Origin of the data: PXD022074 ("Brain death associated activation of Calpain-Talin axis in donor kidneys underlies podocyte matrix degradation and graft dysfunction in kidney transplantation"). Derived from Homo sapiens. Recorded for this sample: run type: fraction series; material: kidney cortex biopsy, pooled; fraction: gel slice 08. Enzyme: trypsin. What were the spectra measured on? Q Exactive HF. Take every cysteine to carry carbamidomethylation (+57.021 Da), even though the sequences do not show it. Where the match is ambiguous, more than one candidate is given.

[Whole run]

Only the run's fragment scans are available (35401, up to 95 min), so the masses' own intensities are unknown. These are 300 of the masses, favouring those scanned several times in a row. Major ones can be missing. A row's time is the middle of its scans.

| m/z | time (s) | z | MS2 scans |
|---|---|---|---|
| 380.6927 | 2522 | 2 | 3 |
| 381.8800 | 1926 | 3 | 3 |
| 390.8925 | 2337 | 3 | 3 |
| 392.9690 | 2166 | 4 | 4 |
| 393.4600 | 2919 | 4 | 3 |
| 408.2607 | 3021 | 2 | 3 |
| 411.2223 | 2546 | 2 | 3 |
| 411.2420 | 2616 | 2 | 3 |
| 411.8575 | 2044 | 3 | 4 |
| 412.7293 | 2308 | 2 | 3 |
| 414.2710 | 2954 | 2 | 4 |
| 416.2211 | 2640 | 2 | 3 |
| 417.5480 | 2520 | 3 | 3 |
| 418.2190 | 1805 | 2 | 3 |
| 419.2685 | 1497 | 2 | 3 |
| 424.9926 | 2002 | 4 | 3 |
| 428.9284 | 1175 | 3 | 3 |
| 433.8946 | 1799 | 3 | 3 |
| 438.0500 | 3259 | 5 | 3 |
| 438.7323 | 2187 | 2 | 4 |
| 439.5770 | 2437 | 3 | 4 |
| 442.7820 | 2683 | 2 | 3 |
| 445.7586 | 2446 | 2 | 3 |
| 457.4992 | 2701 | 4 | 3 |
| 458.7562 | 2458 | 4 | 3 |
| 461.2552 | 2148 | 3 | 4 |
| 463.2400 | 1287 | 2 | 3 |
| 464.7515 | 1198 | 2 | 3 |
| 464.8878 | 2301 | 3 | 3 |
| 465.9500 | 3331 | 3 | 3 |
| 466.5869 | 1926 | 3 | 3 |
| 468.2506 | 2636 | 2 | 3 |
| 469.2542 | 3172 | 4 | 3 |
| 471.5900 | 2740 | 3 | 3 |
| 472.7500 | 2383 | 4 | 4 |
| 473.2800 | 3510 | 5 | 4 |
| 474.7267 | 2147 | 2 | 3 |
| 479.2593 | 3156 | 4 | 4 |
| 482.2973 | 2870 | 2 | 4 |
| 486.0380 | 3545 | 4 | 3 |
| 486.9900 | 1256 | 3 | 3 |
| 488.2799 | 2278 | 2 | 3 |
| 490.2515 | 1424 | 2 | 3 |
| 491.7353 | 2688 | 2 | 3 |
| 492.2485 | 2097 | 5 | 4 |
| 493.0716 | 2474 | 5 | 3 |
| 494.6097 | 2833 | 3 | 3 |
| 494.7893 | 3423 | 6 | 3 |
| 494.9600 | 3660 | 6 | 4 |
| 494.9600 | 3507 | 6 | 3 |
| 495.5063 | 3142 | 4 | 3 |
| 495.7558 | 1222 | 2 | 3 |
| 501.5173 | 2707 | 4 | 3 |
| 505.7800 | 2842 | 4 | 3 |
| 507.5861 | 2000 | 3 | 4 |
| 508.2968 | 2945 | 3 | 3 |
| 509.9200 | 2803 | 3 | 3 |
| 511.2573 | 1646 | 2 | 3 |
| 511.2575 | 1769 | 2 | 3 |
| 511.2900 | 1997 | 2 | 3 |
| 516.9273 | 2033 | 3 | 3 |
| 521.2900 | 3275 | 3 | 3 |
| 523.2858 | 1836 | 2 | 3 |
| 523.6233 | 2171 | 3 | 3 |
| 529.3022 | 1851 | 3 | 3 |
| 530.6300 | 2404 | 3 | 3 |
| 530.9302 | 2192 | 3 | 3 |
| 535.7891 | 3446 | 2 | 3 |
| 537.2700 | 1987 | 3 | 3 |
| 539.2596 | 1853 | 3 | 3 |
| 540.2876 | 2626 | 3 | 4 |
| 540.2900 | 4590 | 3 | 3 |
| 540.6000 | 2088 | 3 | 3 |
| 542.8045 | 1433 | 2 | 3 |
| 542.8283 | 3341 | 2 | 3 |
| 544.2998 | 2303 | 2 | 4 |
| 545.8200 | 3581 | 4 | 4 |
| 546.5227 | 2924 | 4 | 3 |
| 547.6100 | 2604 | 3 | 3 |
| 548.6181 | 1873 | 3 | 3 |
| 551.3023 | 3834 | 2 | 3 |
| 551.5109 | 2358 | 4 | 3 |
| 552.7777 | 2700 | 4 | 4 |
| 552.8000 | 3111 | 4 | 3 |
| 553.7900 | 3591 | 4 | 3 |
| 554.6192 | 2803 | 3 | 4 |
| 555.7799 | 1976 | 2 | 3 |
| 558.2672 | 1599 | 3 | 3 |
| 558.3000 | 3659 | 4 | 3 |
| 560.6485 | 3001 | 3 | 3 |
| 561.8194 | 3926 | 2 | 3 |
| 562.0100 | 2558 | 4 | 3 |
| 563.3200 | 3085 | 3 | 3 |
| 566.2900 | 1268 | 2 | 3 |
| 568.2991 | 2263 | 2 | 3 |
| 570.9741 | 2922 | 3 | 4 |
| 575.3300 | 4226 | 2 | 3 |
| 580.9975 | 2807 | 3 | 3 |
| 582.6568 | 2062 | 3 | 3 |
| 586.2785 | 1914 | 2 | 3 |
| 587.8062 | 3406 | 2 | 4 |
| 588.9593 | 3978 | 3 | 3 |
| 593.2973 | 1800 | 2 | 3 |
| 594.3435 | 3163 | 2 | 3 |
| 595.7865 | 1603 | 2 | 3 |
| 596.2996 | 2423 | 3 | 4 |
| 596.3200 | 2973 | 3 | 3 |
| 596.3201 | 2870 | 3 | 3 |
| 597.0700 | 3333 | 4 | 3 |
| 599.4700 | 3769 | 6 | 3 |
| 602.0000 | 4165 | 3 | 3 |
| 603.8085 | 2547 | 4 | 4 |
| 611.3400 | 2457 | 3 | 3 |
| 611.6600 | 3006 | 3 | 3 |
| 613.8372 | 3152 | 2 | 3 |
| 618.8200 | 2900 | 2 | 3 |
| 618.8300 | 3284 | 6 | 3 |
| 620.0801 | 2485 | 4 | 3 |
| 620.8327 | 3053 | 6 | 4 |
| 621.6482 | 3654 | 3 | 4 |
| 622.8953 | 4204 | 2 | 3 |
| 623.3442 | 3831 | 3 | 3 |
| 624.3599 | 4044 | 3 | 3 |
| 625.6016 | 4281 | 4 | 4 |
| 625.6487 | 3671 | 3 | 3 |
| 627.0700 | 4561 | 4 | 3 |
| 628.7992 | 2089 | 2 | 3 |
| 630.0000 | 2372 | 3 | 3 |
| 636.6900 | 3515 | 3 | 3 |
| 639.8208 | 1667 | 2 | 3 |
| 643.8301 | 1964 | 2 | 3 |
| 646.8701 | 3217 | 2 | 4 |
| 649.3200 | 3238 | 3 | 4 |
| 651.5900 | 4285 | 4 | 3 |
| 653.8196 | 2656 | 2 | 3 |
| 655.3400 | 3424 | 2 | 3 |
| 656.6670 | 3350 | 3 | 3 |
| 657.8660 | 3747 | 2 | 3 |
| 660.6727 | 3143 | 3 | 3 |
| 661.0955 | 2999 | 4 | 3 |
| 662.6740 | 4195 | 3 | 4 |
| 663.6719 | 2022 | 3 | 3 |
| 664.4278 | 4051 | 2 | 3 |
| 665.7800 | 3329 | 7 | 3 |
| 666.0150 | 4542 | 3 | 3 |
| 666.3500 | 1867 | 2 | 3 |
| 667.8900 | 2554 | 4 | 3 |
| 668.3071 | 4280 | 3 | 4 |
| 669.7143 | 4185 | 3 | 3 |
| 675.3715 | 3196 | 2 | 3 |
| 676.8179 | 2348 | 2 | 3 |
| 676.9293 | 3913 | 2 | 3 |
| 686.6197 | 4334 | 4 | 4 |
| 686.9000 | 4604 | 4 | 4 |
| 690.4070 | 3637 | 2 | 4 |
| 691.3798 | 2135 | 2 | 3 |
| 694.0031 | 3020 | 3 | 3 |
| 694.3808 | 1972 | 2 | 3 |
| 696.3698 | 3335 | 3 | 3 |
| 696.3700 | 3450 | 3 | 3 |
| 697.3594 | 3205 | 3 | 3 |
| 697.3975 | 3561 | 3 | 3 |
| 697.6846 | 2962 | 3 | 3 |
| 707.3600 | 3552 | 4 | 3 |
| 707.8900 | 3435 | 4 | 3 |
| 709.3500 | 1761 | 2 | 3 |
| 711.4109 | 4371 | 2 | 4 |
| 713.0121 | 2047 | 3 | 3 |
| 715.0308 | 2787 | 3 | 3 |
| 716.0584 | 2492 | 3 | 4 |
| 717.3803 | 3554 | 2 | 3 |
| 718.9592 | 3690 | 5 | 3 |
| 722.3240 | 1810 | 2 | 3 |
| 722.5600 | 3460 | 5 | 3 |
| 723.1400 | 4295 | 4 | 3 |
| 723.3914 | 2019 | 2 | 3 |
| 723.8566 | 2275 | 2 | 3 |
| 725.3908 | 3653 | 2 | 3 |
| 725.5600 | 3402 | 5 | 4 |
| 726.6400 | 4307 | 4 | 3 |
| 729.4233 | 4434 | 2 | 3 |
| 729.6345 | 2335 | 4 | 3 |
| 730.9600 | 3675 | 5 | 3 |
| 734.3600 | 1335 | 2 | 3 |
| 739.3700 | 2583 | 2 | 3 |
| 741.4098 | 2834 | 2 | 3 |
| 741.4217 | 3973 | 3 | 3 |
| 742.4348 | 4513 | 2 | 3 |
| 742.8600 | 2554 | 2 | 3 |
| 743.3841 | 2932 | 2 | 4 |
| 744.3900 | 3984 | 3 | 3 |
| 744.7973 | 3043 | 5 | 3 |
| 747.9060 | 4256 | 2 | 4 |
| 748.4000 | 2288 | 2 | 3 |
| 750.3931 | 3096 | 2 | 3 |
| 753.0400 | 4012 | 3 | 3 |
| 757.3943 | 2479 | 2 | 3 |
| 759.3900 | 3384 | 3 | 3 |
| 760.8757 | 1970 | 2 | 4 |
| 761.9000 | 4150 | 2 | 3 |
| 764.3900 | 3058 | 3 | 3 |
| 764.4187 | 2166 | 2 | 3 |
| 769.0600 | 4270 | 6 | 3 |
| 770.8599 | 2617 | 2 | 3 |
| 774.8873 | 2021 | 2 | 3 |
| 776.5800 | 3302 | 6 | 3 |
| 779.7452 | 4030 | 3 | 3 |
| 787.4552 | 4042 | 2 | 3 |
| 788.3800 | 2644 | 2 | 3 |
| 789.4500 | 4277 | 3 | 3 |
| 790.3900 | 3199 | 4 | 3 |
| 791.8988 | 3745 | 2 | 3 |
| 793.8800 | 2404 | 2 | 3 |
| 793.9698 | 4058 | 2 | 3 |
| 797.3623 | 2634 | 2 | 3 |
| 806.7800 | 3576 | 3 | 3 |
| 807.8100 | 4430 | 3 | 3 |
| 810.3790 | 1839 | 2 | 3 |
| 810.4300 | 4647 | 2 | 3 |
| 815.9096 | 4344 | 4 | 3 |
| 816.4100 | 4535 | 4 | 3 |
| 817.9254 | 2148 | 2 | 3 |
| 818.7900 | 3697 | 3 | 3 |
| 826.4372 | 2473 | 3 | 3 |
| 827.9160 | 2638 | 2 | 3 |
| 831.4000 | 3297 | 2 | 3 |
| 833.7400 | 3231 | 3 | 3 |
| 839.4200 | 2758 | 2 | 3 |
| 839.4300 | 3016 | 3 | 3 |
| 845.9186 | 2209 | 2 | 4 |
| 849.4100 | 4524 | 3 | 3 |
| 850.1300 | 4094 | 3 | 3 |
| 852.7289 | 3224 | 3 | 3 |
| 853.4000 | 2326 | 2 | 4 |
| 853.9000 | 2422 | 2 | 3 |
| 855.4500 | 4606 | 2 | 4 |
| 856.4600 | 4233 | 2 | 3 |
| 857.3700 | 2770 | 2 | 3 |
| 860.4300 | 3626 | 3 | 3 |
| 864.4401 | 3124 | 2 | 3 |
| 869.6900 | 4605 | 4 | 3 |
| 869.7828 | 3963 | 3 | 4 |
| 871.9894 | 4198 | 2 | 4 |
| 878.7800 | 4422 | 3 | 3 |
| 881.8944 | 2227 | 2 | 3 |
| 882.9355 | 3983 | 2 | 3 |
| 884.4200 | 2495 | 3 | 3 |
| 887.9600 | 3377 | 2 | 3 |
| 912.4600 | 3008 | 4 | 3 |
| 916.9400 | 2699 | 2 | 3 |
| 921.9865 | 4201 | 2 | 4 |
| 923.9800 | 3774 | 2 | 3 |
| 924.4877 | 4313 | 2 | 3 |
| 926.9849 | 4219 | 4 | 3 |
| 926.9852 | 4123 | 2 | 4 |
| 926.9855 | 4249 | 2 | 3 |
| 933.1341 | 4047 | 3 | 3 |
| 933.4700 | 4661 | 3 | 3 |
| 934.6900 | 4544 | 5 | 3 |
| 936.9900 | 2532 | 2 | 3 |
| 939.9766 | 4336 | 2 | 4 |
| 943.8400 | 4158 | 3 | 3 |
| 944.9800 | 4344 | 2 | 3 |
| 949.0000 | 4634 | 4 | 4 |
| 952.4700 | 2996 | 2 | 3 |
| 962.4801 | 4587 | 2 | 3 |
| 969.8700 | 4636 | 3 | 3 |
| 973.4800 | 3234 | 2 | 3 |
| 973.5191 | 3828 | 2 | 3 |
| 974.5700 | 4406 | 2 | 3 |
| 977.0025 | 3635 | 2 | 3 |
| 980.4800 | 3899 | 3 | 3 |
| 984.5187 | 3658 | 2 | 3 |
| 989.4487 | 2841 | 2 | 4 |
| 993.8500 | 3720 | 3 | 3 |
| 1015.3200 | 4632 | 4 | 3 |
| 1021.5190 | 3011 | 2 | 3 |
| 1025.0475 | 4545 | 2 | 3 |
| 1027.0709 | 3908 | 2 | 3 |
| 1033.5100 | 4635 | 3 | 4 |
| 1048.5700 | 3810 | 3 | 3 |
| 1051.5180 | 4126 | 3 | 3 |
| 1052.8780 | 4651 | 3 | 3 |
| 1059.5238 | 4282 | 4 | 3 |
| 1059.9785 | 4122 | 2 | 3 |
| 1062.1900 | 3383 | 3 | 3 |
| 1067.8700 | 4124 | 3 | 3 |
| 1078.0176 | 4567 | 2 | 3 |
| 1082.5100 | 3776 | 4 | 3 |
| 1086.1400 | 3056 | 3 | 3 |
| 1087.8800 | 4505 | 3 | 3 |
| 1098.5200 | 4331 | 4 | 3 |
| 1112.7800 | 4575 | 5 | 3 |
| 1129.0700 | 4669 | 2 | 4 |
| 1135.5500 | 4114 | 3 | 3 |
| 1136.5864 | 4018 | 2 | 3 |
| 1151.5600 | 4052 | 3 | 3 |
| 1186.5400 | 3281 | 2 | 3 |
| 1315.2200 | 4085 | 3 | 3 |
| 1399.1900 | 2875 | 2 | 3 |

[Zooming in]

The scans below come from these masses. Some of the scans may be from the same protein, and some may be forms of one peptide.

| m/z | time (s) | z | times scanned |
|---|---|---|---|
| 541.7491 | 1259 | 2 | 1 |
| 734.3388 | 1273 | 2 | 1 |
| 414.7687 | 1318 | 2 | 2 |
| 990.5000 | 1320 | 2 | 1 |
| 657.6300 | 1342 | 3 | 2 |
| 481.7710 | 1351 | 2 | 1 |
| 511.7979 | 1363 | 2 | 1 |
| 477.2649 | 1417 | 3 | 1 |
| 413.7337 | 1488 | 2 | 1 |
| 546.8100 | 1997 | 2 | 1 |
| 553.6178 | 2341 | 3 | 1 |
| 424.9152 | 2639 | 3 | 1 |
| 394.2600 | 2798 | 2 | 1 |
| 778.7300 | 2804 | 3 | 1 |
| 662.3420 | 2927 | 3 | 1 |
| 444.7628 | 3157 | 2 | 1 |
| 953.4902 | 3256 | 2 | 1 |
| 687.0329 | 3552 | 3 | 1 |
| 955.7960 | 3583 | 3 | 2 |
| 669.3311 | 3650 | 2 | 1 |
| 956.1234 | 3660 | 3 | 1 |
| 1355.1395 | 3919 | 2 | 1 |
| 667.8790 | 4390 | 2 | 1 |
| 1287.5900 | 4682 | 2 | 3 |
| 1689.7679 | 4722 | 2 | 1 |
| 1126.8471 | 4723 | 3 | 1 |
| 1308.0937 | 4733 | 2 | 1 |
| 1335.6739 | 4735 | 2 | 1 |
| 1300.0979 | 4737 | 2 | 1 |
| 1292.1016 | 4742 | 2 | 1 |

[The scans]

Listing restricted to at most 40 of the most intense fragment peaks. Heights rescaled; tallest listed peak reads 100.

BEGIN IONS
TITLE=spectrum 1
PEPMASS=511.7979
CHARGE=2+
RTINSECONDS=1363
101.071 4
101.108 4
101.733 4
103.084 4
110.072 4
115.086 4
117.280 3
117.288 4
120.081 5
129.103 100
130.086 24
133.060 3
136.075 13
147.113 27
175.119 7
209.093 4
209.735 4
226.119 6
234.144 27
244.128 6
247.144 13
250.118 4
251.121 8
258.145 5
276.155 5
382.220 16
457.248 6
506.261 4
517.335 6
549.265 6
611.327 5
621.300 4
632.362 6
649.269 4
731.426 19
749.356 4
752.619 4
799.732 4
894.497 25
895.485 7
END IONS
Peptide: KYVDKLEK
Confidence in the match: very high
From: Ubiquitin carboxyl-terminal hydrolase 5 (USP5, P45974)
Peak assignments: 147.113 [y1+] | 276.155 [y2+] | 517.335 [y4+] | 632.362 [y5+] | 731.426 [y6+] | 894.497 [y7+] | 506.261 [b4+] | 129.103 [y1-H2O+] | 130.086 [y1-NH3+] | 258.145 [y2-H2O+] | 101.108 [a1+] | 136.075 [immonium Y]

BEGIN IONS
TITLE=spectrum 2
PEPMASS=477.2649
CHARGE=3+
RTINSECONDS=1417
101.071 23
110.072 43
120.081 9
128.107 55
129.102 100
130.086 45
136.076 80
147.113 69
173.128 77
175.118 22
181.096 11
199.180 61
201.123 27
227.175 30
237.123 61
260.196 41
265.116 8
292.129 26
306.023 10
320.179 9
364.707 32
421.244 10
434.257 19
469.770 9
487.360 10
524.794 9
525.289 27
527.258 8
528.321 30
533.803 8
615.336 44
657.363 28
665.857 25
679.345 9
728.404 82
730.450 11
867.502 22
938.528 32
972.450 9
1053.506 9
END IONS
Peptide: VTYQAHQDKVIK
Confidence in the match: very high
From: Microsomal triglyceride transfer protein large subunit (MTTP, P55157)
Peak assignments: 147.113 [y1+] | 260.196 [y2+] | 487.360 [y4+] | 730.450 [y6+] | 867.502 [y7+] | 434.257 [y7++] | 469.770 [y8++] | 533.803 [y9++] | 615.336 [y10++] | 665.857 [y11++] | 201.123 [b2+] | 129.102 [y1-H2O+] | 130.086 [y1-NH3+] | 524.794 [y9-H2O++] | 525.289 [y9-NH3++] | 1053.506 [b9-H2O+] | 527.258 [b9-H2O++] | 173.128 [a2+] | 237.123 [internal TY-CO] | 265.116 [internal TY] | 292.129 [internal YQ] | 101.071 [immonium Q] | 110.072 [immonium H] | 136.076 [immonium Y]

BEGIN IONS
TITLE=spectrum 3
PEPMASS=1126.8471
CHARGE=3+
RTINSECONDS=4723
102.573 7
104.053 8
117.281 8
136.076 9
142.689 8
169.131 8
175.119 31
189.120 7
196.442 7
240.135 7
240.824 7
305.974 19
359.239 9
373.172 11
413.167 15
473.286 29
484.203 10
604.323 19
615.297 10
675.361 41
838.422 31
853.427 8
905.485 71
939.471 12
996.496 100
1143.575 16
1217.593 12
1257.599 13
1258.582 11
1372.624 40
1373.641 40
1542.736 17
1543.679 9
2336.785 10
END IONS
Peptide: EDSVALYDAIMNAGQEEGIDNFGTYAMNALR
Confidence in the match: high
From: Dimethylglycine dehydrogenase, mitochondrial (DMGDH, Q9UI17)
Peak assignments: 175.119 [y1+] | 359.239 [y3+] | 473.286 [y4+] | 604.323 [y5+] | 675.361 [y6+] | 838.422 [y7+] | 939.471 [y8+] | 996.496 [y9+] | 1257.599 [y11+] | 1372.624 [y12+] | 1542.736 [y14+] | 615.297 [b6+] | 413.167 [b4-H2O+] | 484.203 [b5-H2O+] | 373.172 [internal DSVA] | 104.053 [immonium M] | 136.076 [immonium Y]

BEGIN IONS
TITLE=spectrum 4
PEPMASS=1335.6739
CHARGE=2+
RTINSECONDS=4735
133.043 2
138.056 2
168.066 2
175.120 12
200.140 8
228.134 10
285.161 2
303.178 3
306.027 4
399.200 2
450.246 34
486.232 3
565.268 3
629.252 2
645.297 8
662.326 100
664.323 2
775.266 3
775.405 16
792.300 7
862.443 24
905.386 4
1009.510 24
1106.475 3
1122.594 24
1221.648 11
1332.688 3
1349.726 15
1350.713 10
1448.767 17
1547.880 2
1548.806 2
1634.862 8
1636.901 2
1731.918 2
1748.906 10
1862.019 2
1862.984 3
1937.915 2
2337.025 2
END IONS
Peptide: NLGNSCYLNSVVQVLFSIPDFQR
Confidence in the match: very high
From: Ubiquitin carboxyl-terminal hydrolase 5 (USP5, P45974)
Peak assignments: 175.120 [y1+] | 303.178 [y2+] | 450.246 [y3+] | 565.268 [y4+] | 662.326 [y5+] | 775.405 [y6+] | 862.443 [y7+] | 1009.510 [y8+] | 1122.594 [y9+] | 1221.648 [y10+] | 1349.726 [y11+] | 1448.767 [y12+] | 1547.880 [y13+] | 1634.862 [y14+] | 1748.906 [y15+] | 1862.019 [y16+] | 228.134 [b2+] | 399.200 [b4+] | 486.232 [b5+] | 645.297 [y5-NH3+] | 1332.688 [y11-NH3+] | 1731.918 [y15-NH3+] | 792.300 [b7-NH3+] | 905.386 [b8-NH3+] | 1106.475 [b10-NH3+] | 200.140 [a2+] | 133.043 [immonium C(cam)]

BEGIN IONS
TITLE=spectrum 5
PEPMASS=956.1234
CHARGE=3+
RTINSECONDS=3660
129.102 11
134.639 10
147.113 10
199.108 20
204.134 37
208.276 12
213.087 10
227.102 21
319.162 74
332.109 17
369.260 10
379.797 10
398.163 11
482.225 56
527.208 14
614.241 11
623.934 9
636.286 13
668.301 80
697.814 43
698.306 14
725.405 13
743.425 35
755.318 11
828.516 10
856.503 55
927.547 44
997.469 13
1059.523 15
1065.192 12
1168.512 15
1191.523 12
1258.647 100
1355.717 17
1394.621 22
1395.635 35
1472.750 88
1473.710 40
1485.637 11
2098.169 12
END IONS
Peptide: RLVCLTLATDDVDPEGNESIWYN(+0.98)GK
Confidence in the match: very high
From: Dimethylglycine dehydrogenase, mitochondrial (DMGDH, Q9UI17)
Peak assignments: 147.113 [y1+] | 204.134 [y2+] | 319.162 [y3+] | 482.225 [y4+] | 668.301 [y5+] | 997.469 [y8+] | 1168.512 [y10+] | 1394.621 [y12+] | 697.814 [y12++] | 755.318 [y13++] | 369.260 [b3+] | 743.425 [b6+] | 856.503 [b7+] | 927.547 [b8+] | 1258.647 [b11+] | 1472.750 [b13+] | 129.102 [y1-H2O+] | 725.405 [b6-H2O+] | 828.516 [a7+] | 199.108 [internal PE-CO] | 213.087 [internal DP] | 227.102 [internal PE] | 332.109 [internal TDD] | 527.208 [internal PEGNE] | 614.241 [internal PEGNES] | 1395.635 [y12+ isotope]

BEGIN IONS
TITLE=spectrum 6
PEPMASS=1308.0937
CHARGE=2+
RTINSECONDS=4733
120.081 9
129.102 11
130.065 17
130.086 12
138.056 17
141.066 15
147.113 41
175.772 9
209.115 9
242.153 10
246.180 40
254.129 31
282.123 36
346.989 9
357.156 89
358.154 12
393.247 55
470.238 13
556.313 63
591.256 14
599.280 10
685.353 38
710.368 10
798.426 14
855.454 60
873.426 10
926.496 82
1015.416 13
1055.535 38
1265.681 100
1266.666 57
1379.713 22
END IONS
Peptide: (+42.01)-AWGLEM(+15.99)NCDTNPLEAGLEYFVK
Confidence in the match: high
From: Dimethylglycine dehydrogenase, mitochondrial (DMGDH, Q9UI17)
Peak assignments: 147.113 [y1+] | 246.180 [y2+] | 393.247 [y3+] | 556.313 [y4+] | 685.353 [y5+] | 798.426 [y6+] | 855.454 [y7+] | 926.496 [y8+] | 1055.535 [y9+] | 1265.681 [y11+] | 1379.713 [y12+] | 357.156 [b3+] | 470.238 [b4+] | 599.280 [b5+] | 129.102 [y1-H2O+] | 130.086 [y1-NH3+] | 282.123 [b2-H2O+] | 120.081 [immonium F]

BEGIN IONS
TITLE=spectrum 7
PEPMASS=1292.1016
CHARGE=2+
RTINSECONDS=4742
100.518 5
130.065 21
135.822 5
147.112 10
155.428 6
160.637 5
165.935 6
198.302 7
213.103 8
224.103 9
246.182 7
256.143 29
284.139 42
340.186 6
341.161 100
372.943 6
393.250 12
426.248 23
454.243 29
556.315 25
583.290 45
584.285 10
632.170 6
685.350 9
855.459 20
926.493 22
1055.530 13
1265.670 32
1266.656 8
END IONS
Against scan 6, the neutral mass is about 31.98 Da lighter. The peaks in common include scan 6's y2+, y3+, y4+, y5+, y7+, y8+, y9+ and y11+.
Peptide: (+26.02)-AWGLEMNCDTNPLEAGLEYFVK
Confidence in the match: high
From: Dimethylglycine dehydrogenase, mitochondrial (DMGDH, Q9UI17)
Peak assignments: 147.112 [y1+] | 246.182 [y2+] | 393.250 [y3+] | 556.315 [y4+] | 685.350 [y5+] | 855.459 [y7+] | 926.493 [y8+] | 1055.530 [y9+] | 1265.670 [y11+] | 284.139 [b2+] | 341.161 [b3+] | 454.243 [b4+] | 583.290 [b5+] | 256.143 [a2+] | 426.248 [a4+] | 340.186 [internal PLE]

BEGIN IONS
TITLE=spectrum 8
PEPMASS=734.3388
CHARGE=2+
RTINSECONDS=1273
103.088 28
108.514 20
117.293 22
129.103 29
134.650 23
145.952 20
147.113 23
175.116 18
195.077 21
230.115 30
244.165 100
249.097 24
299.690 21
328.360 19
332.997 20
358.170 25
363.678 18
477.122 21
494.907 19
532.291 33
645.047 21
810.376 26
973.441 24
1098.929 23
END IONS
Peptide: TQQHYYDKCPK
Confidence in the match: very high
From: Glycogen phosphorylase, liver form (PYGL, P06737)
Peak assignments: 147.113 [y1+] | 244.165 [y2+] | 532.291 [y4+] | 810.376 [y6+] | 973.441 [y7+] | 230.115 [b2+] | 358.170 [b3+] | 129.103 [y1-H2O+]

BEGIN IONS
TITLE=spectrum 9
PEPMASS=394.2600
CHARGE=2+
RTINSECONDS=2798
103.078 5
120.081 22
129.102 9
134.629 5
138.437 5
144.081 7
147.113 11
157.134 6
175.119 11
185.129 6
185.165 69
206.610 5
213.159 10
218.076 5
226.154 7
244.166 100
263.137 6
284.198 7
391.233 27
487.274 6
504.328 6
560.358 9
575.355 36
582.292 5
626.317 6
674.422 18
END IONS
Peptide: IVALFPK
Confidence in the match: high
From: Glycogen phosphorylase, liver form (PYGL, P06737)
Peak assignments: 147.113 [y1+] | 244.166 [y2+] | 391.233 [y3+] | 575.355 [y5+] | 674.422 [y6+] | 213.159 [b2+] | 284.198 [b3+] | 129.102 [y1-H2O+] | 226.154 [y2-H2O+] | 185.165 [a2+] | 157.134 [internal AL-CO] | 185.129 [internal AL] | 120.081 [immonium F]

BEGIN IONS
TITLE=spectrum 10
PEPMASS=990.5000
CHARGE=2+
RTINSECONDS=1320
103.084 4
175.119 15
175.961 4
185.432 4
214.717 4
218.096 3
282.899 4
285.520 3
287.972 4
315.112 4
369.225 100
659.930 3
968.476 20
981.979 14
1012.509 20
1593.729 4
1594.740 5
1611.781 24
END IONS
Peptide: TRRPKEEDPATGTGDPPR
Confidence in the match: low
From: Ubiquitin carboxyl-terminal hydrolase 5 (USP5, P45974), if the peptide is right
Peak assignments: 175.119 [y1+] | 369.225 [y3+] | 968.476 [y10+] | 1012.509 [b8+] | 1611.781 [b15+] | 1594.740 [b15-NH3+] | 981.979 [prec-NH3++]

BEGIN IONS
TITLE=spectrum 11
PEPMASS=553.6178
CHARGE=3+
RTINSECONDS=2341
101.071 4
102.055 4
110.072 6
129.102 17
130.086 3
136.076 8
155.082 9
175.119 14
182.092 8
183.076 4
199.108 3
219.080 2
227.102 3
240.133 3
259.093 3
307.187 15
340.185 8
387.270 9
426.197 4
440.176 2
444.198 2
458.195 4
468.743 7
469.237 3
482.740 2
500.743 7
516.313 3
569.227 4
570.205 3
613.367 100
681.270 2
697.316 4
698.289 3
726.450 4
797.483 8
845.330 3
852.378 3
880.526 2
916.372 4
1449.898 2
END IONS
Peptide: QAEEEKM(+15.99)ALPELVR
Confidence in the match: very high
From: Ubiquitin carboxyl-terminal hydrolase 5 (USP5, P45974)
Peak assignments: 175.119 [y1+] | 387.270 [y3+] | 516.313 [y4+] | 613.367 [y5+] | 307.187 [y5++] | 726.450 [y6+] | 797.483 [y7+] | 880.526 [y8-CH4SO+] | 182.092 [b2-H2O+] | 183.076 [b2-NH3+] | 440.176 [b4-H2O+] | 569.227 [b5-H2O+] | 570.205 [b5-NH3+] | 697.316 [b6-H2O+] | 845.330 [b7-NH3+] | 916.372 [b8-NH3+] | 101.071 [a1+] | 199.108 [internal PE-CO] | 219.080 [internal M(+15.99)A] | 227.102 [internal PE] | 259.093 [internal EE] | 340.185 [internal LPE] | 102.055 [immonium E]

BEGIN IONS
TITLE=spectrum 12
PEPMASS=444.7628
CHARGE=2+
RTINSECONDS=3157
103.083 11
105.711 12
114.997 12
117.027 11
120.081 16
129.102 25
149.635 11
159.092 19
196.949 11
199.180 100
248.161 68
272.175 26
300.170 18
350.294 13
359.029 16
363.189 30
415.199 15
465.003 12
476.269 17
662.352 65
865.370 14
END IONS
Peptide: LLWIDTK
Confidence in the match: high
From: Mitochondrial proton/calcium exchanger protein (LETM1, O95202)
Peak assignments: 248.161 [y2+] | 363.189 [y3+] | 476.269 [y4+] | 662.352 [y5+] | 129.102 [y1-H2O+] | 199.180 [a2+] | 272.175 [internal LW-CO] | 300.170 [internal LW] | 415.199 [internal WID] | 159.092 [immonium W]

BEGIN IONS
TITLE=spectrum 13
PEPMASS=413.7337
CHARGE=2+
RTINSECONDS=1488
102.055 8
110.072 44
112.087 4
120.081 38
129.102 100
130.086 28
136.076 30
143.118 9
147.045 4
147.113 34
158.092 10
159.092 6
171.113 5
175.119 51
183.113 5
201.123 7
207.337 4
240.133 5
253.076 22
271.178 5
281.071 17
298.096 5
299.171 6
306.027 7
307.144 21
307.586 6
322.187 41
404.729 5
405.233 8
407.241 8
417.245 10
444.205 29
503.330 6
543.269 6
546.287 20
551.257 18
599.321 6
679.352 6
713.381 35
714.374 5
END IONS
Peptide: IGLVHCK
Confidence in the match: very high
From: Metastasis-associated in colon cancer protein 1 (MACC1, Q6ZN28)
Peak assignments: 147.113 [y1+] | 307.144 [y2+] | 444.205 [y3+] | 543.269 [y4+] | 713.381 [y6+] | 171.113 [b2+] | 129.102 [y1-H2O+] | 130.086 [y1-NH3+] | 143.118 [a2+] | 404.729 [prec-H2O++] | 407.241 [internal GLVH] | 110.072 [immonium H]

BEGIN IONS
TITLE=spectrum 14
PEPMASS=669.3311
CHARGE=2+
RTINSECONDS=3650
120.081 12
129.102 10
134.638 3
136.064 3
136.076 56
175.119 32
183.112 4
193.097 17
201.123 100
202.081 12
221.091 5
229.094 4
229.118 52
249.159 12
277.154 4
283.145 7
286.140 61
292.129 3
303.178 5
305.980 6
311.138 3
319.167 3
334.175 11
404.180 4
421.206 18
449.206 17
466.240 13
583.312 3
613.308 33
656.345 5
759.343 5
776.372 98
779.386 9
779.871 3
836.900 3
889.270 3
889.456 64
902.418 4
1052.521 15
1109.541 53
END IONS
Peptide: DLGYIYFYQR
Confidence in the match: very high
From: Ubiquitin carboxyl-terminal hydrolase 5 (USP5, P45974)
Peak assignments: 175.119 [y1+] | 303.178 [y2+] | 466.240 [y3+] | 613.308 [y4+] | 776.372 [y5+] | 889.456 [y6+] | 1052.521 [y7+] | 1109.541 [y8+] | 229.118 [b2+] | 286.140 [b3+] | 449.206 [b4+] | 759.343 [y5-NH3+] | 201.123 [a2+] | 421.206 [a4+] | 193.097 [internal GY-CO] | 221.091 [internal GY] | 249.159 [internal YI-CO] | 277.154 [internal YI] | 283.145 [internal YF-CO] | 292.129 [internal YQ] | 311.138 [internal YF] | 334.175 [internal LGY] | 120.081 [immonium F] | 136.076 [immonium Y]

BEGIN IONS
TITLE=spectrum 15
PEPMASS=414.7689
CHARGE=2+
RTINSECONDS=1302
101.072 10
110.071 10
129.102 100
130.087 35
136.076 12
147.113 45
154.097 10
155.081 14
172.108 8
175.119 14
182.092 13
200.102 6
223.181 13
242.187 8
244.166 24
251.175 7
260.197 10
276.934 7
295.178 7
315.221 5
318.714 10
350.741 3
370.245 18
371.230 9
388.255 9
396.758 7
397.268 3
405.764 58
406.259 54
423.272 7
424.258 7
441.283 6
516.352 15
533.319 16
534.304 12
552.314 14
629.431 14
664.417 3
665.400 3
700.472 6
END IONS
Peptide: QALKQIK
Confidence in the match: very high
From: Dimethylglycine dehydrogenase, mitochondrial (DMGDH, Q9UI17) (or a close relative)
Peak assignments: 147.113 [y1+] | 260.197 [y2+] | 388.255 [y3+] | 516.352 [y4+] | 629.431 [y5+] | 315.221 [y5++] | 700.472 [y6+] | 350.741 [y6++] | 200.102 [b2+] | 441.283 [b4+] | 129.102 [y1-H2O+] | 130.087 [y1-NH3+] | 242.187 [y2-H2O+] | 370.245 [y3-H2O+] | 371.230 [y3-NH3+] | 182.092 [b2-H2O+] | 295.178 [b3-H2O+] | 423.272 [b4-H2O+] | 424.258 [b4-NH3+] | 552.314 [b5-NH3+] | 664.417 [b6-H2O+] | 665.400 [b6-NH3+] | 101.072 [a1+] | 172.108 [a2+] | 405.764 [prec-H2O++] | 406.259 [prec-NH3++]

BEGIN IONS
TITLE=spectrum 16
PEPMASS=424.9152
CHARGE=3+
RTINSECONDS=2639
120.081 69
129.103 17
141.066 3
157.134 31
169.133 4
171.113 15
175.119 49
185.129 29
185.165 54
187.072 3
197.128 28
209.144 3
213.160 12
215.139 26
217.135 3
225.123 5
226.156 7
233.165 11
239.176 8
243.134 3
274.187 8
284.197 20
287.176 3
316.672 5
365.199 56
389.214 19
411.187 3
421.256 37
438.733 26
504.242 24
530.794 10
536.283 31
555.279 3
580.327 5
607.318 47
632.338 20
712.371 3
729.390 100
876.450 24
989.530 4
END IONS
Compared with scan 9, the neutral mass is about 485.22 Da heavier. Shared peaks include scan 9's b2+ and b3+. Moved by the same mass: that scan's y1+ to 632.338 (y5+ here), y2+ to 729.390 (y6+ here), y3+ to 876.450 (y7+ here).
Peptide: IVALFPKDVDR
Confidence in the match: very high
From: Glycogen phosphorylase, liver form (PYGL, P06737)
Peak assignments: 175.119 [y1+] | 389.214 [y3+] | 504.242 [y4+] | 632.338 [y5+] | 316.672 [y5++] | 729.390 [y6+] | 365.199 [y6++] | 876.450 [y7+] | 438.733 [y7++] | 530.794 [y9++] | 580.327 [y10++] | 213.160 [b2+] | 284.197 [b3+] | 185.165 [a2+] | 157.134 [internal AL-CO] | 171.113 [internal VA] | 185.129 [internal AL] | 226.156 [internal PK] | 555.279 [internal PKDVD] | 120.081 [immonium F]

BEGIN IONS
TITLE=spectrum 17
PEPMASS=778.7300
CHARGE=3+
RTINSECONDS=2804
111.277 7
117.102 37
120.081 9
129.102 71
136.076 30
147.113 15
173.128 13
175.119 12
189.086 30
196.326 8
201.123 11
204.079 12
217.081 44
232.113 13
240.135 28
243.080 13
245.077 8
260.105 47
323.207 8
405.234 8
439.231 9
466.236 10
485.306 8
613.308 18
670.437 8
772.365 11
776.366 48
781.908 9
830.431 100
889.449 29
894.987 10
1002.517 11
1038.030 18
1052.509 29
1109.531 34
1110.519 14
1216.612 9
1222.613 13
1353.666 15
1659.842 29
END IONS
Compared with scan 14, the neutral mass is about 996.52 Da heavier. The peaks in common include that scan's y1+, y3+, y4+, y5+, y6+, y7+ and y8+.
Peptide: VCASEKPPKDLGYIYFYQR
Confidence in the match: high
From: Ubiquitin carboxyl-terminal hydrolase 5 (USP5, P45974)
Peak assignments: 175.119 [y1+] | 466.236 [y3+] | 613.308 [y4+] | 776.366 [y5+] | 889.449 [y6+] | 1052.509 [y7+] | 1109.531 [y8+] | 1222.613 [y9+] | 781.908 [y12++] | 1659.842 [y13+] | 830.431 [y13++] | 1002.517 [y16++] | 1038.030 [y17++] | 260.105 [b2+] | 772.365 [b7+] | 232.113 [a2+] | 189.086 [internal SE-CO] | 217.081 [internal SE] | 323.207 [internal KPP] | 120.081 [immonium F] | 136.076 [immonium Y]

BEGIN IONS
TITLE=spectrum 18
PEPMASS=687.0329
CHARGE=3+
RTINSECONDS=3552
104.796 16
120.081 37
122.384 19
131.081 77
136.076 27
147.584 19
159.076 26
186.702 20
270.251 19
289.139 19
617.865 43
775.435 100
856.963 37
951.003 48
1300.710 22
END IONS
Peptide: SASTYSLDILYSGSGILRR
Confidence in the match: low
From: Microsomal triglyceride transfer protein large subunit (MTTP, P55157), if the peptide is right
Peak assignments: 617.865 [y11++] | 775.435 [y14++] | 856.963 [y15++] | 951.003 [y17++] | 159.076 [b2+] | 131.081 [a2+] | 136.076 [immonium Y]

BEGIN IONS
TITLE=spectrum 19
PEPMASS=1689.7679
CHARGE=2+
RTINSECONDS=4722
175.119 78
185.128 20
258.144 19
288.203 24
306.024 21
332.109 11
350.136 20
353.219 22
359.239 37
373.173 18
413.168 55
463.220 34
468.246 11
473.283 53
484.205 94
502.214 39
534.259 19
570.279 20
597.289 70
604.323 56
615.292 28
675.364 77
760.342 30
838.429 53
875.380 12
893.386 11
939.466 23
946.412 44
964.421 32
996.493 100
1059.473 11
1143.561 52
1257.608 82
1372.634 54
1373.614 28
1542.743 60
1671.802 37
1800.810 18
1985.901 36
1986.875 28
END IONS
Same neutral mass as scan 3, in a different charge state and at about the same time. Shared peaks include that scan's y5+, y6+, y7+, y8+, y9+, y11+, y12+ and y14+.
Peptide: EDSVALYDAIMNAGQEEGIDNFGTYAMNALR
Confidence in the match: very high
From: Dimethylglycine dehydrogenase, mitochondrial (DMGDH, Q9UI17)
Peak assignments: 175.119 [y1+] | 288.203 [y2+] | 359.239 [y3+] | 473.283 [y4+] | 604.323 [y5+] | 675.364 [y6+] | 838.429 [y7+] | 939.466 [y8+] | 996.493 [y9+] | 1143.561 [y10+] | 1257.608 [y11+] | 1372.634 [y12+] | 1542.743 [y14+] | 1671.802 [y15+] | 1800.810 [y16+] | 1985.901 [y18+] | 332.109 [b3+] | 502.214 [b5+] | 615.292 [b6+] | 893.386 [b8+] | 964.421 [b9+] | 1373.614 [y25-H2O++] | 413.168 [b4-H2O+] | 484.205 [b5-H2O+] | 597.289 [b6-H2O+] | 760.342 [b7-H2O+] | 875.380 [b8-H2O+] | 946.412 [b9-H2O+] | 185.128 [internal AL] | 258.144 [internal SVA] | 350.136 [internal YDA] | 373.173 [internal DSVA] | 463.220 [internal ALYD]

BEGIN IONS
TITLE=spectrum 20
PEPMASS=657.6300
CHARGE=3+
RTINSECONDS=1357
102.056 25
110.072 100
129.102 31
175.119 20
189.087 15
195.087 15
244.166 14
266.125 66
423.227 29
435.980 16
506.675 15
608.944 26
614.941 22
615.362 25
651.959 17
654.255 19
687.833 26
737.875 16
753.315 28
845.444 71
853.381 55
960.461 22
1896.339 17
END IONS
Peptide: AGHSEN(+0.98)GVEEDTEGRTGPK
Confidence in the match: high
From: Opioid growth factor receptor (OGFR, Q9NZT2)
Peak assignments: 244.166 [y2+] | 615.362 [y6+] | 845.444 [y8+] | 423.227 [y8++] | 960.461 [y9+] | 687.833 [y13++] | 853.381 [y16++] | 614.941 [y17+++] | 266.125 [b3+] | 654.255 [b7+] | 753.315 [b8+] | 129.102 [y1-H2O+] | 651.959 [prec-NH3+++] | 195.087 [internal GH] | 102.056 [immonium E] | 110.072 [immonium H]

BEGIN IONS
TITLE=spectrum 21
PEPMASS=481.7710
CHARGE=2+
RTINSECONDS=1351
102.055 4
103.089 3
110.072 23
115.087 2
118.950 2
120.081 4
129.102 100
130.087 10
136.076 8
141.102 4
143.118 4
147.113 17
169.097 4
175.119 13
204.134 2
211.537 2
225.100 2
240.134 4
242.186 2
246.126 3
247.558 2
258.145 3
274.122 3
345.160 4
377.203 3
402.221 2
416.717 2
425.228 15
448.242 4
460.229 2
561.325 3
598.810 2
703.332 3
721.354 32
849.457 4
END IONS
Peptide: IKCLATEK
Confidence in the match: very high
From: Ubiquitin carboxyl-terminal hydrolase 5 (USP5, P45974)
Peak assignments: 147.113 [y1+] | 377.203 [y3+] | 448.242 [y4+] | 561.325 [y5+] | 721.354 [y6+] | 849.457 [y7+] | 425.228 [y7++] | 242.186 [b2+] | 402.221 [b3+] | 129.102 [y1-H2O+] | 130.087 [y1-NH3+] | 258.145 [y2-H2O+] | 416.717 [y7-NH3++] | 345.160 [internal CLA] | 102.055 [immonium E]

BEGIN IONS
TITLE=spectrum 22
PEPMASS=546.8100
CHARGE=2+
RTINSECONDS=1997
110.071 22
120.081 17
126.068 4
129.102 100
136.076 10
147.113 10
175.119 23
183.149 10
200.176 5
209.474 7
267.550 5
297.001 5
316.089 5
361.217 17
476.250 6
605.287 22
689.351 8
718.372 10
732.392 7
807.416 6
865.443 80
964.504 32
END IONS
Peptide: KVFIEDVSR
Confidence in the match: high
From: Argininosuccinate synthase (ASS1, P00966)
Peak assignments: 175.119 [y1+] | 361.217 [y3+] | 476.250 [y4+] | 605.287 [y5+] | 718.372 [y6+] | 865.443 [y7+] | 964.504 [y8+] | 732.392 [b6+] | 200.176 [a2+] | 120.081 [immonium F]

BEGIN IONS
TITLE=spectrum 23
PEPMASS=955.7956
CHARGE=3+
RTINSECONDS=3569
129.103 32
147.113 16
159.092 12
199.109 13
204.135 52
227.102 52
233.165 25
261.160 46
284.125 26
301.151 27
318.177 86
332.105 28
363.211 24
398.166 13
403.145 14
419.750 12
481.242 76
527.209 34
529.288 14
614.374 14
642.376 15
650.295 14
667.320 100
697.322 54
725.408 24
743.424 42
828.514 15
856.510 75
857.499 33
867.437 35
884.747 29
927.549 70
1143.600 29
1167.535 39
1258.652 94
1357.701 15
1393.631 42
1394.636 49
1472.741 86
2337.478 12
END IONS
Compared with scan 5, this peptide measures about 0.98 Da lighter. The peaks in common include that scan's b6+, b7+, b8+, b11+, b13+, y1+ and y2+. Shifted by that mass: that scan's y3+ to 318.177, y4+ to 481.242, y5+ to 667.320, y10+ to 1167.535, y12+ to 1393.631.
Peptide: RLVCLTLATDDVDPEGNESIWYNGK
Confidence in the match: very high
From: Dimethylglycine dehydrogenase, mitochondrial (DMGDH, Q9UI17)
Peak assignments: 147.113 [y1+] | 204.135 [y2+] | 318.177 [y3+] | 481.242 [y4+] | 667.320 [y5+] | 867.437 [y7+] | 1167.535 [y10+] | 1393.631 [y12+] | 697.322 [y12++] | 529.288 [b4+] | 642.376 [b5+] | 743.424 [b6+] | 856.510 [b7+] | 927.549 [b8+] | 1258.652 [b11+] | 1357.701 [b12+] | 1472.741 [b13+] | 129.103 [y1-H2O+] | 301.151 [y3-NH3+] | 650.295 [y5-NH3+] | 725.408 [b6-H2O+] | 363.211 [b6-H2O++] | 419.750 [b7-H2O++] | 828.514 [a7+] | 199.109 [internal PE-CO] | 227.102 [internal PE] | 284.125 [internal PEG] | 398.166 [internal PEGN] | 403.145 [internal ATDD] | 527.209 [internal PEGNE] | 159.092 [immonium W] | 1394.636 [y12+ isotope]

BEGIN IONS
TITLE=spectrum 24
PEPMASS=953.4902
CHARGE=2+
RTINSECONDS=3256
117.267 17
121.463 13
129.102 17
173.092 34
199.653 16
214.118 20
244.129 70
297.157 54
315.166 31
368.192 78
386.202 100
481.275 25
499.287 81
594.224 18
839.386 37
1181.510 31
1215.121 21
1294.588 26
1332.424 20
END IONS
Peptide: TAAAAIILNNNPSYMDVK
Confidence in the match: high
From: Microsomal triglyceride transfer protein large subunit (MTTP, P55157)
Peak assignments: 839.386 [y7+] | 1181.510 [y10+] | 1294.588 [y11+] | 173.092 [b2+] | 244.129 [b3+] | 315.166 [b4+] | 386.202 [b5+] | 499.287 [b6+] | 129.102 [y1-H2O+] | 297.157 [b4-H2O+] | 368.192 [b5-H2O+] | 481.275 [b6-H2O+] | 214.118 [internal AAA] | 594.224 [internal PSYMD]

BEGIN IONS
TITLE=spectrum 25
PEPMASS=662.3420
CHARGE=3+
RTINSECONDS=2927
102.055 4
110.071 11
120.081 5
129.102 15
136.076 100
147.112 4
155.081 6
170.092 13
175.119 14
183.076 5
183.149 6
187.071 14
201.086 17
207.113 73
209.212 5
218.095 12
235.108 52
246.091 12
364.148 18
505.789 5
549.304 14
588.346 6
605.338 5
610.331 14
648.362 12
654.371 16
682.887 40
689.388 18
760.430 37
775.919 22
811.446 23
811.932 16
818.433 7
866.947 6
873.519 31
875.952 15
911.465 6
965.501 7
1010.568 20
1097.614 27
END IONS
Peptide: YAEAGEGPISHLATTALQR
Confidence in the match: very high
From: Microsomal triglyceride transfer protein large subunit (MTTP, P55157)
Peak assignments: 175.119 [y1+] | 588.346 [y5+] | 689.388 [y6+] | 760.430 [y7+] | 873.519 [y8+] | 1010.568 [y9+] | 505.789 [y9++] | 1097.614 [y10+] | 549.304 [y10++] | 654.371 [y12++] | 682.887 [y13++] | 775.919 [y15++] | 811.446 [y16++] | 875.952 [y17++] | 911.465 [y18++] | 235.108 [b2+] | 364.148 [b3+] | 866.947 [y17-H2O++] | 207.113 [a2+] | 155.081 [internal GP] | 183.076 [internal AE-H2O] | 187.071 [internal GE] | 201.086 [internal AE] | 102.055 [immonium E] | 110.071 [immonium H] | 136.076 [immonium Y]

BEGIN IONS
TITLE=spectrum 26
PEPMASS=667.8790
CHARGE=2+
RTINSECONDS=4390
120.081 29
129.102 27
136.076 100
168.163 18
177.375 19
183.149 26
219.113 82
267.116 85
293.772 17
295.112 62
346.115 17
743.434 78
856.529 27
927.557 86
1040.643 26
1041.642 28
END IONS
Peptide: YMLAIVQDILR
Confidence in the match: high
From: Microsomal triglyceride transfer protein large subunit (MTTP, P55157)
Peak assignments: 743.434 [y6+] | 856.529 [y7+] | 927.557 [y8+] | 1040.643 [y9+] | 295.112 [b2+] | 267.116 [a2+] | 136.076 [immonium Y] | 1041.642 [y9+ isotope]

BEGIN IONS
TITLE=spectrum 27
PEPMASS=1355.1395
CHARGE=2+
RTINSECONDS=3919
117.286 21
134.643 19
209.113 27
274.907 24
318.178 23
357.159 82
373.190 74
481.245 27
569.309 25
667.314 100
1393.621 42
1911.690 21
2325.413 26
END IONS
Against scan 23, the neutral mass is about 156.10 Da lighter. Shared peaks include scan 23's y3+, y4+, y5+ and y12+. Moved by the same mass: that scan's b4+ to 373.190 (b3+ here).
Peptide: LVCLTLATDDVDPEGNESIWYNGK
Confidence in the match: low
From: Dimethylglycine dehydrogenase, mitochondrial (DMGDH, Q9UI17), if the peptide is right
Peak assignments: 318.178 [y3+] | 481.245 [y4+] | 667.314 [y5+] | 1393.621 [y12+] | 373.190 [b3+] | 569.309 [b5-H2O+]

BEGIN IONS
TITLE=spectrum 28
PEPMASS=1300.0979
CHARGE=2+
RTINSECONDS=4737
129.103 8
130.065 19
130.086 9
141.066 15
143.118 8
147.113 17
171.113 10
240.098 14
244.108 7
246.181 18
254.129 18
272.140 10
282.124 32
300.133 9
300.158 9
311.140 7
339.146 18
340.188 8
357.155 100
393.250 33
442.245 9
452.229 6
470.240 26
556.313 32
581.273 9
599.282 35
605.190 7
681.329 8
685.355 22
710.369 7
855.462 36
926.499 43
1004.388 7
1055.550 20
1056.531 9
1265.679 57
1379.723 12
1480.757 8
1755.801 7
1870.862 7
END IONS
Relative to scan 6, the neutral mass is about 15.99 Da lighter. Shared peaks include scan 6's y3+, y4+, y5+, y7+, y8+, y9+, y11+ and y12+.
Peptide: (+42.01)-AWGLEMNCDTNPLEAGLEYFVK
Confidence in the match: moderate
From: Dimethylglycine dehydrogenase, mitochondrial (DMGDH, Q9UI17), if the peptide is right
Peak assignments: 147.113 [y1+] | 246.181 [y2+] | 393.250 [y3+] | 556.313 [y4+] | 685.355 [y5+] | 855.462 [y7+] | 926.499 [y8+] | 1055.550 [y9+] | 1265.679 [y11+] | 1379.723 [y12+] | 1480.757 [y13+] | 300.133 [b2+] | 357.155 [b3+] | 470.240 [b4+] | 599.282 [b5+] | 1004.388 [b8+] | 129.103 [y1-H2O+] | 130.086 [y1-NH3+] | 282.124 [b2-H2O+] | 339.146 [b3-H2O+] | 452.229 [b4-H2O+] | 581.273 [b5-H2O+] | 272.140 [a2+] | 442.245 [a4+] | 143.118 [internal GL-CO] | 171.113 [internal GL] | 244.108 [internal WG] | 311.140 [internal YF] | 340.188 [internal PLE]

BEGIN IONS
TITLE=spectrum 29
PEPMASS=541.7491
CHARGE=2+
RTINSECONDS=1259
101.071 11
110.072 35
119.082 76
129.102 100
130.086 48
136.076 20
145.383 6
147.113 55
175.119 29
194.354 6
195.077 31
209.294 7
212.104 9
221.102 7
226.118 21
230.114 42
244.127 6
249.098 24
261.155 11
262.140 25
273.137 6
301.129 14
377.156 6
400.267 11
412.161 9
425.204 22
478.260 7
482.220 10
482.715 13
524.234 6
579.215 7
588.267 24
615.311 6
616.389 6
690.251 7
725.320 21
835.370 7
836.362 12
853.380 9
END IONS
Against scan 8, the neutral mass is about 385.18 Da lighter. The peaks in common include that scan's b2+ and y1+. Shifted by that mass: that scan's y6+ to 425.204 (y3+ here), y7+ to 588.267 (y4+ here).
Peptide: TQQHYYDK
Confidence in the match: very high
From: Glycogen phosphorylase, liver form (PYGL, P06737)
Peak assignments: 147.113 [y1+] | 262.140 [y2+] | 425.204 [y3+] | 588.267 [y4+] | 725.320 [y5+] | 853.380 [y6+] | 230.114 [b2+] | 129.102 [y1-H2O+] | 130.086 [y1-NH3+] | 244.127 [y2-H2O+] | 835.370 [y6-H2O+] | 836.362 [y6-NH3+] | 482.220 [y7-H2O++] | 482.715 [y7-NH3++] | 212.104 [b2-H2O+] | 273.137 [internal HY-CO] | 301.129 [internal HY] | 101.071 [immonium Q] | 110.072 [immonium H] | 136.076 [immonium Y]

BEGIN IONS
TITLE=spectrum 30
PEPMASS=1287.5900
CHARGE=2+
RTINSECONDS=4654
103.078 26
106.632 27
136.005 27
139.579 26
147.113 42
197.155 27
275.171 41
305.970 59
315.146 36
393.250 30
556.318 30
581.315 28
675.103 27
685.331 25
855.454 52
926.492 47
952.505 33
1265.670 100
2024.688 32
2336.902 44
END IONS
Peptide: AWGLEM(+15.99)NCDTNPLEAGLEYFVK via the M+1 peak
Confidence in the match: moderate
Close rivals: AWGLEM(+15.99)N(+0.98)CDTNPLEAGLEYFVK - very low; AWGLEM(+15.99)NCDTN(+0.98)PLEAGLEYFVK - very low
Deamidation and a 13C precursor both add about 1 Da.
From: Dimethylglycine dehydrogenase, mitochondrial (DMGDH, Q9UI17)
Peak assignments, assuming the first: 147.113 [y1+] | 393.250 [y3+] | 556.318 [y4+] | 855.454 [y7+] | 926.492 [y8+] | 1265.670 [y11+] | 315.146 [b3+]

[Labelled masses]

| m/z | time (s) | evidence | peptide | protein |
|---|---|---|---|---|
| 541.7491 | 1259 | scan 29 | TQQHYYDK | PYGL |
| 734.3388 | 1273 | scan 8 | TQQHYYDKCPK | PYGL |
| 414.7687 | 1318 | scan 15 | QALKQIK | DMGDH (or a close relative) |
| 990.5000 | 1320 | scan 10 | TRRPKEEDPATGTGDPPR (uncertain) | USP5, if the peptide is right |
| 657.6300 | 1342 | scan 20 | AGHSEN(+0.98)GVEEDTEGRTGPK | OGFR |
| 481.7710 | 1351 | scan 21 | IKCLATEK | USP5 |
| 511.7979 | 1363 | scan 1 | KYVDKLEK | USP5 |
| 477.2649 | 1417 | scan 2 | VTYQAHQDKVIK | MTTP |
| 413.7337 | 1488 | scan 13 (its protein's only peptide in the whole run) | IGLVHCK | MACC1 (rests on one peptide) |
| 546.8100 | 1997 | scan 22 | KVFIEDVSR | ASS1 |
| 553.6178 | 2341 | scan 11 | QAEEEKM(+15.99)ALPELVR | USP5 |
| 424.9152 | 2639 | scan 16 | IVALFPKDVDR | PYGL |
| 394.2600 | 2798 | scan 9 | IVALFPK | PYGL |
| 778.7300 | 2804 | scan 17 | VCASEKPPKDLGYIYFYQR | USP5 |
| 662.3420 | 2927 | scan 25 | YAEAGEGPISHLATTALQR | MTTP |
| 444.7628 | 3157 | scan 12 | LLWIDTK | LETM1 |
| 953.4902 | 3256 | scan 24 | TAAAAIILNNNPSYMDVK | MTTP |
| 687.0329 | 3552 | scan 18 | SASTYSLDILYSGSGILRR (uncertain) | MTTP, if the peptide is right |
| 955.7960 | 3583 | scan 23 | RLVCLTLATDDVDPEGNESIWYNGK | DMGDH |
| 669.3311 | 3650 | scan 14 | DLGYIYFYQR | USP5 |
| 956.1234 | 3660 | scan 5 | RLVCLTLATDDVDPEGNESIWYN(+0.98)GK | DMGDH |
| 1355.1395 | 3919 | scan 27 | LVCLTLATDDVDPEGNESIWYNGK (uncertain) | DMGDH, if the peptide is right |
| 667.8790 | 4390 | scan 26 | YMLAIVQDILR | MTTP |
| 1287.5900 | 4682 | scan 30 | AWGLEM(+15.99)NCDTNPLEAGLEYFVK via the M+1 peak (uncertain) | DMGDH |
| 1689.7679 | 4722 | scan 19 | EDSVALYDAIMNAGQEEGIDNFGTYAMNALR | DMGDH |
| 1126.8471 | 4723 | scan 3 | EDSVALYDAIMNAGQEEGIDNFGTYAMNALR | DMGDH |
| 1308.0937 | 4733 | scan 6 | (+42.01)-AWGLEM(+15.99)NCDTNPLEAGLEYFVK | DMGDH |
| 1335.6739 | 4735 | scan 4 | NLGNSCYLNSVVQVLFSIPDFQR | USP5 |
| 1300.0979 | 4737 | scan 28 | (+42.01)-AWGLEMNCDTNPLEAGLEYFVK (uncertain) | DMGDH, if the peptide is right |
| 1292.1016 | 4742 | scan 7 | (+26.02)-AWGLEMNCDTNPLEAGLEYFVK | DMGDH |

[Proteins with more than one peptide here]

- Scans 1, 4, 11, 14, 17 and 21: 6 peptides of Ubiquitin carboxyl-terminal hydrolase 5 (USP5, P45974). These scans cover residues 330-360, 469-476, 511-524 and 837-855 of its 858 residues. Scan 10 may belong here too.
- Scans 2, 24, 25 and 26: 4 peptides of Microsomal triglyceride transfer protein large subunit (MTTP, P55157). These scans cover residues 176-187, 492-510, 541-558 and 574-584 of its 894 residues. Scan 18 may belong here too.
- Scans 3, 5, 6, 7, 15, 19, 23 and 30: 4 peptides of Dimethylglycine dehydrogenase, mitochondrial (DMGDH, Q9UI17). These scans cover residues 689-719, 726-747, 758-764 and 771-795 of its 866 residues. 1 of the peptides could also come from a close relative. Scans 27 and 28 may belong here too.
- Scans 8, 9, 16 and 29: 4 peptides of Glycogen phosphorylase, liver form (PYGL, P06737). These scans cover residues 71-81 and 415-425 of its 847 residues.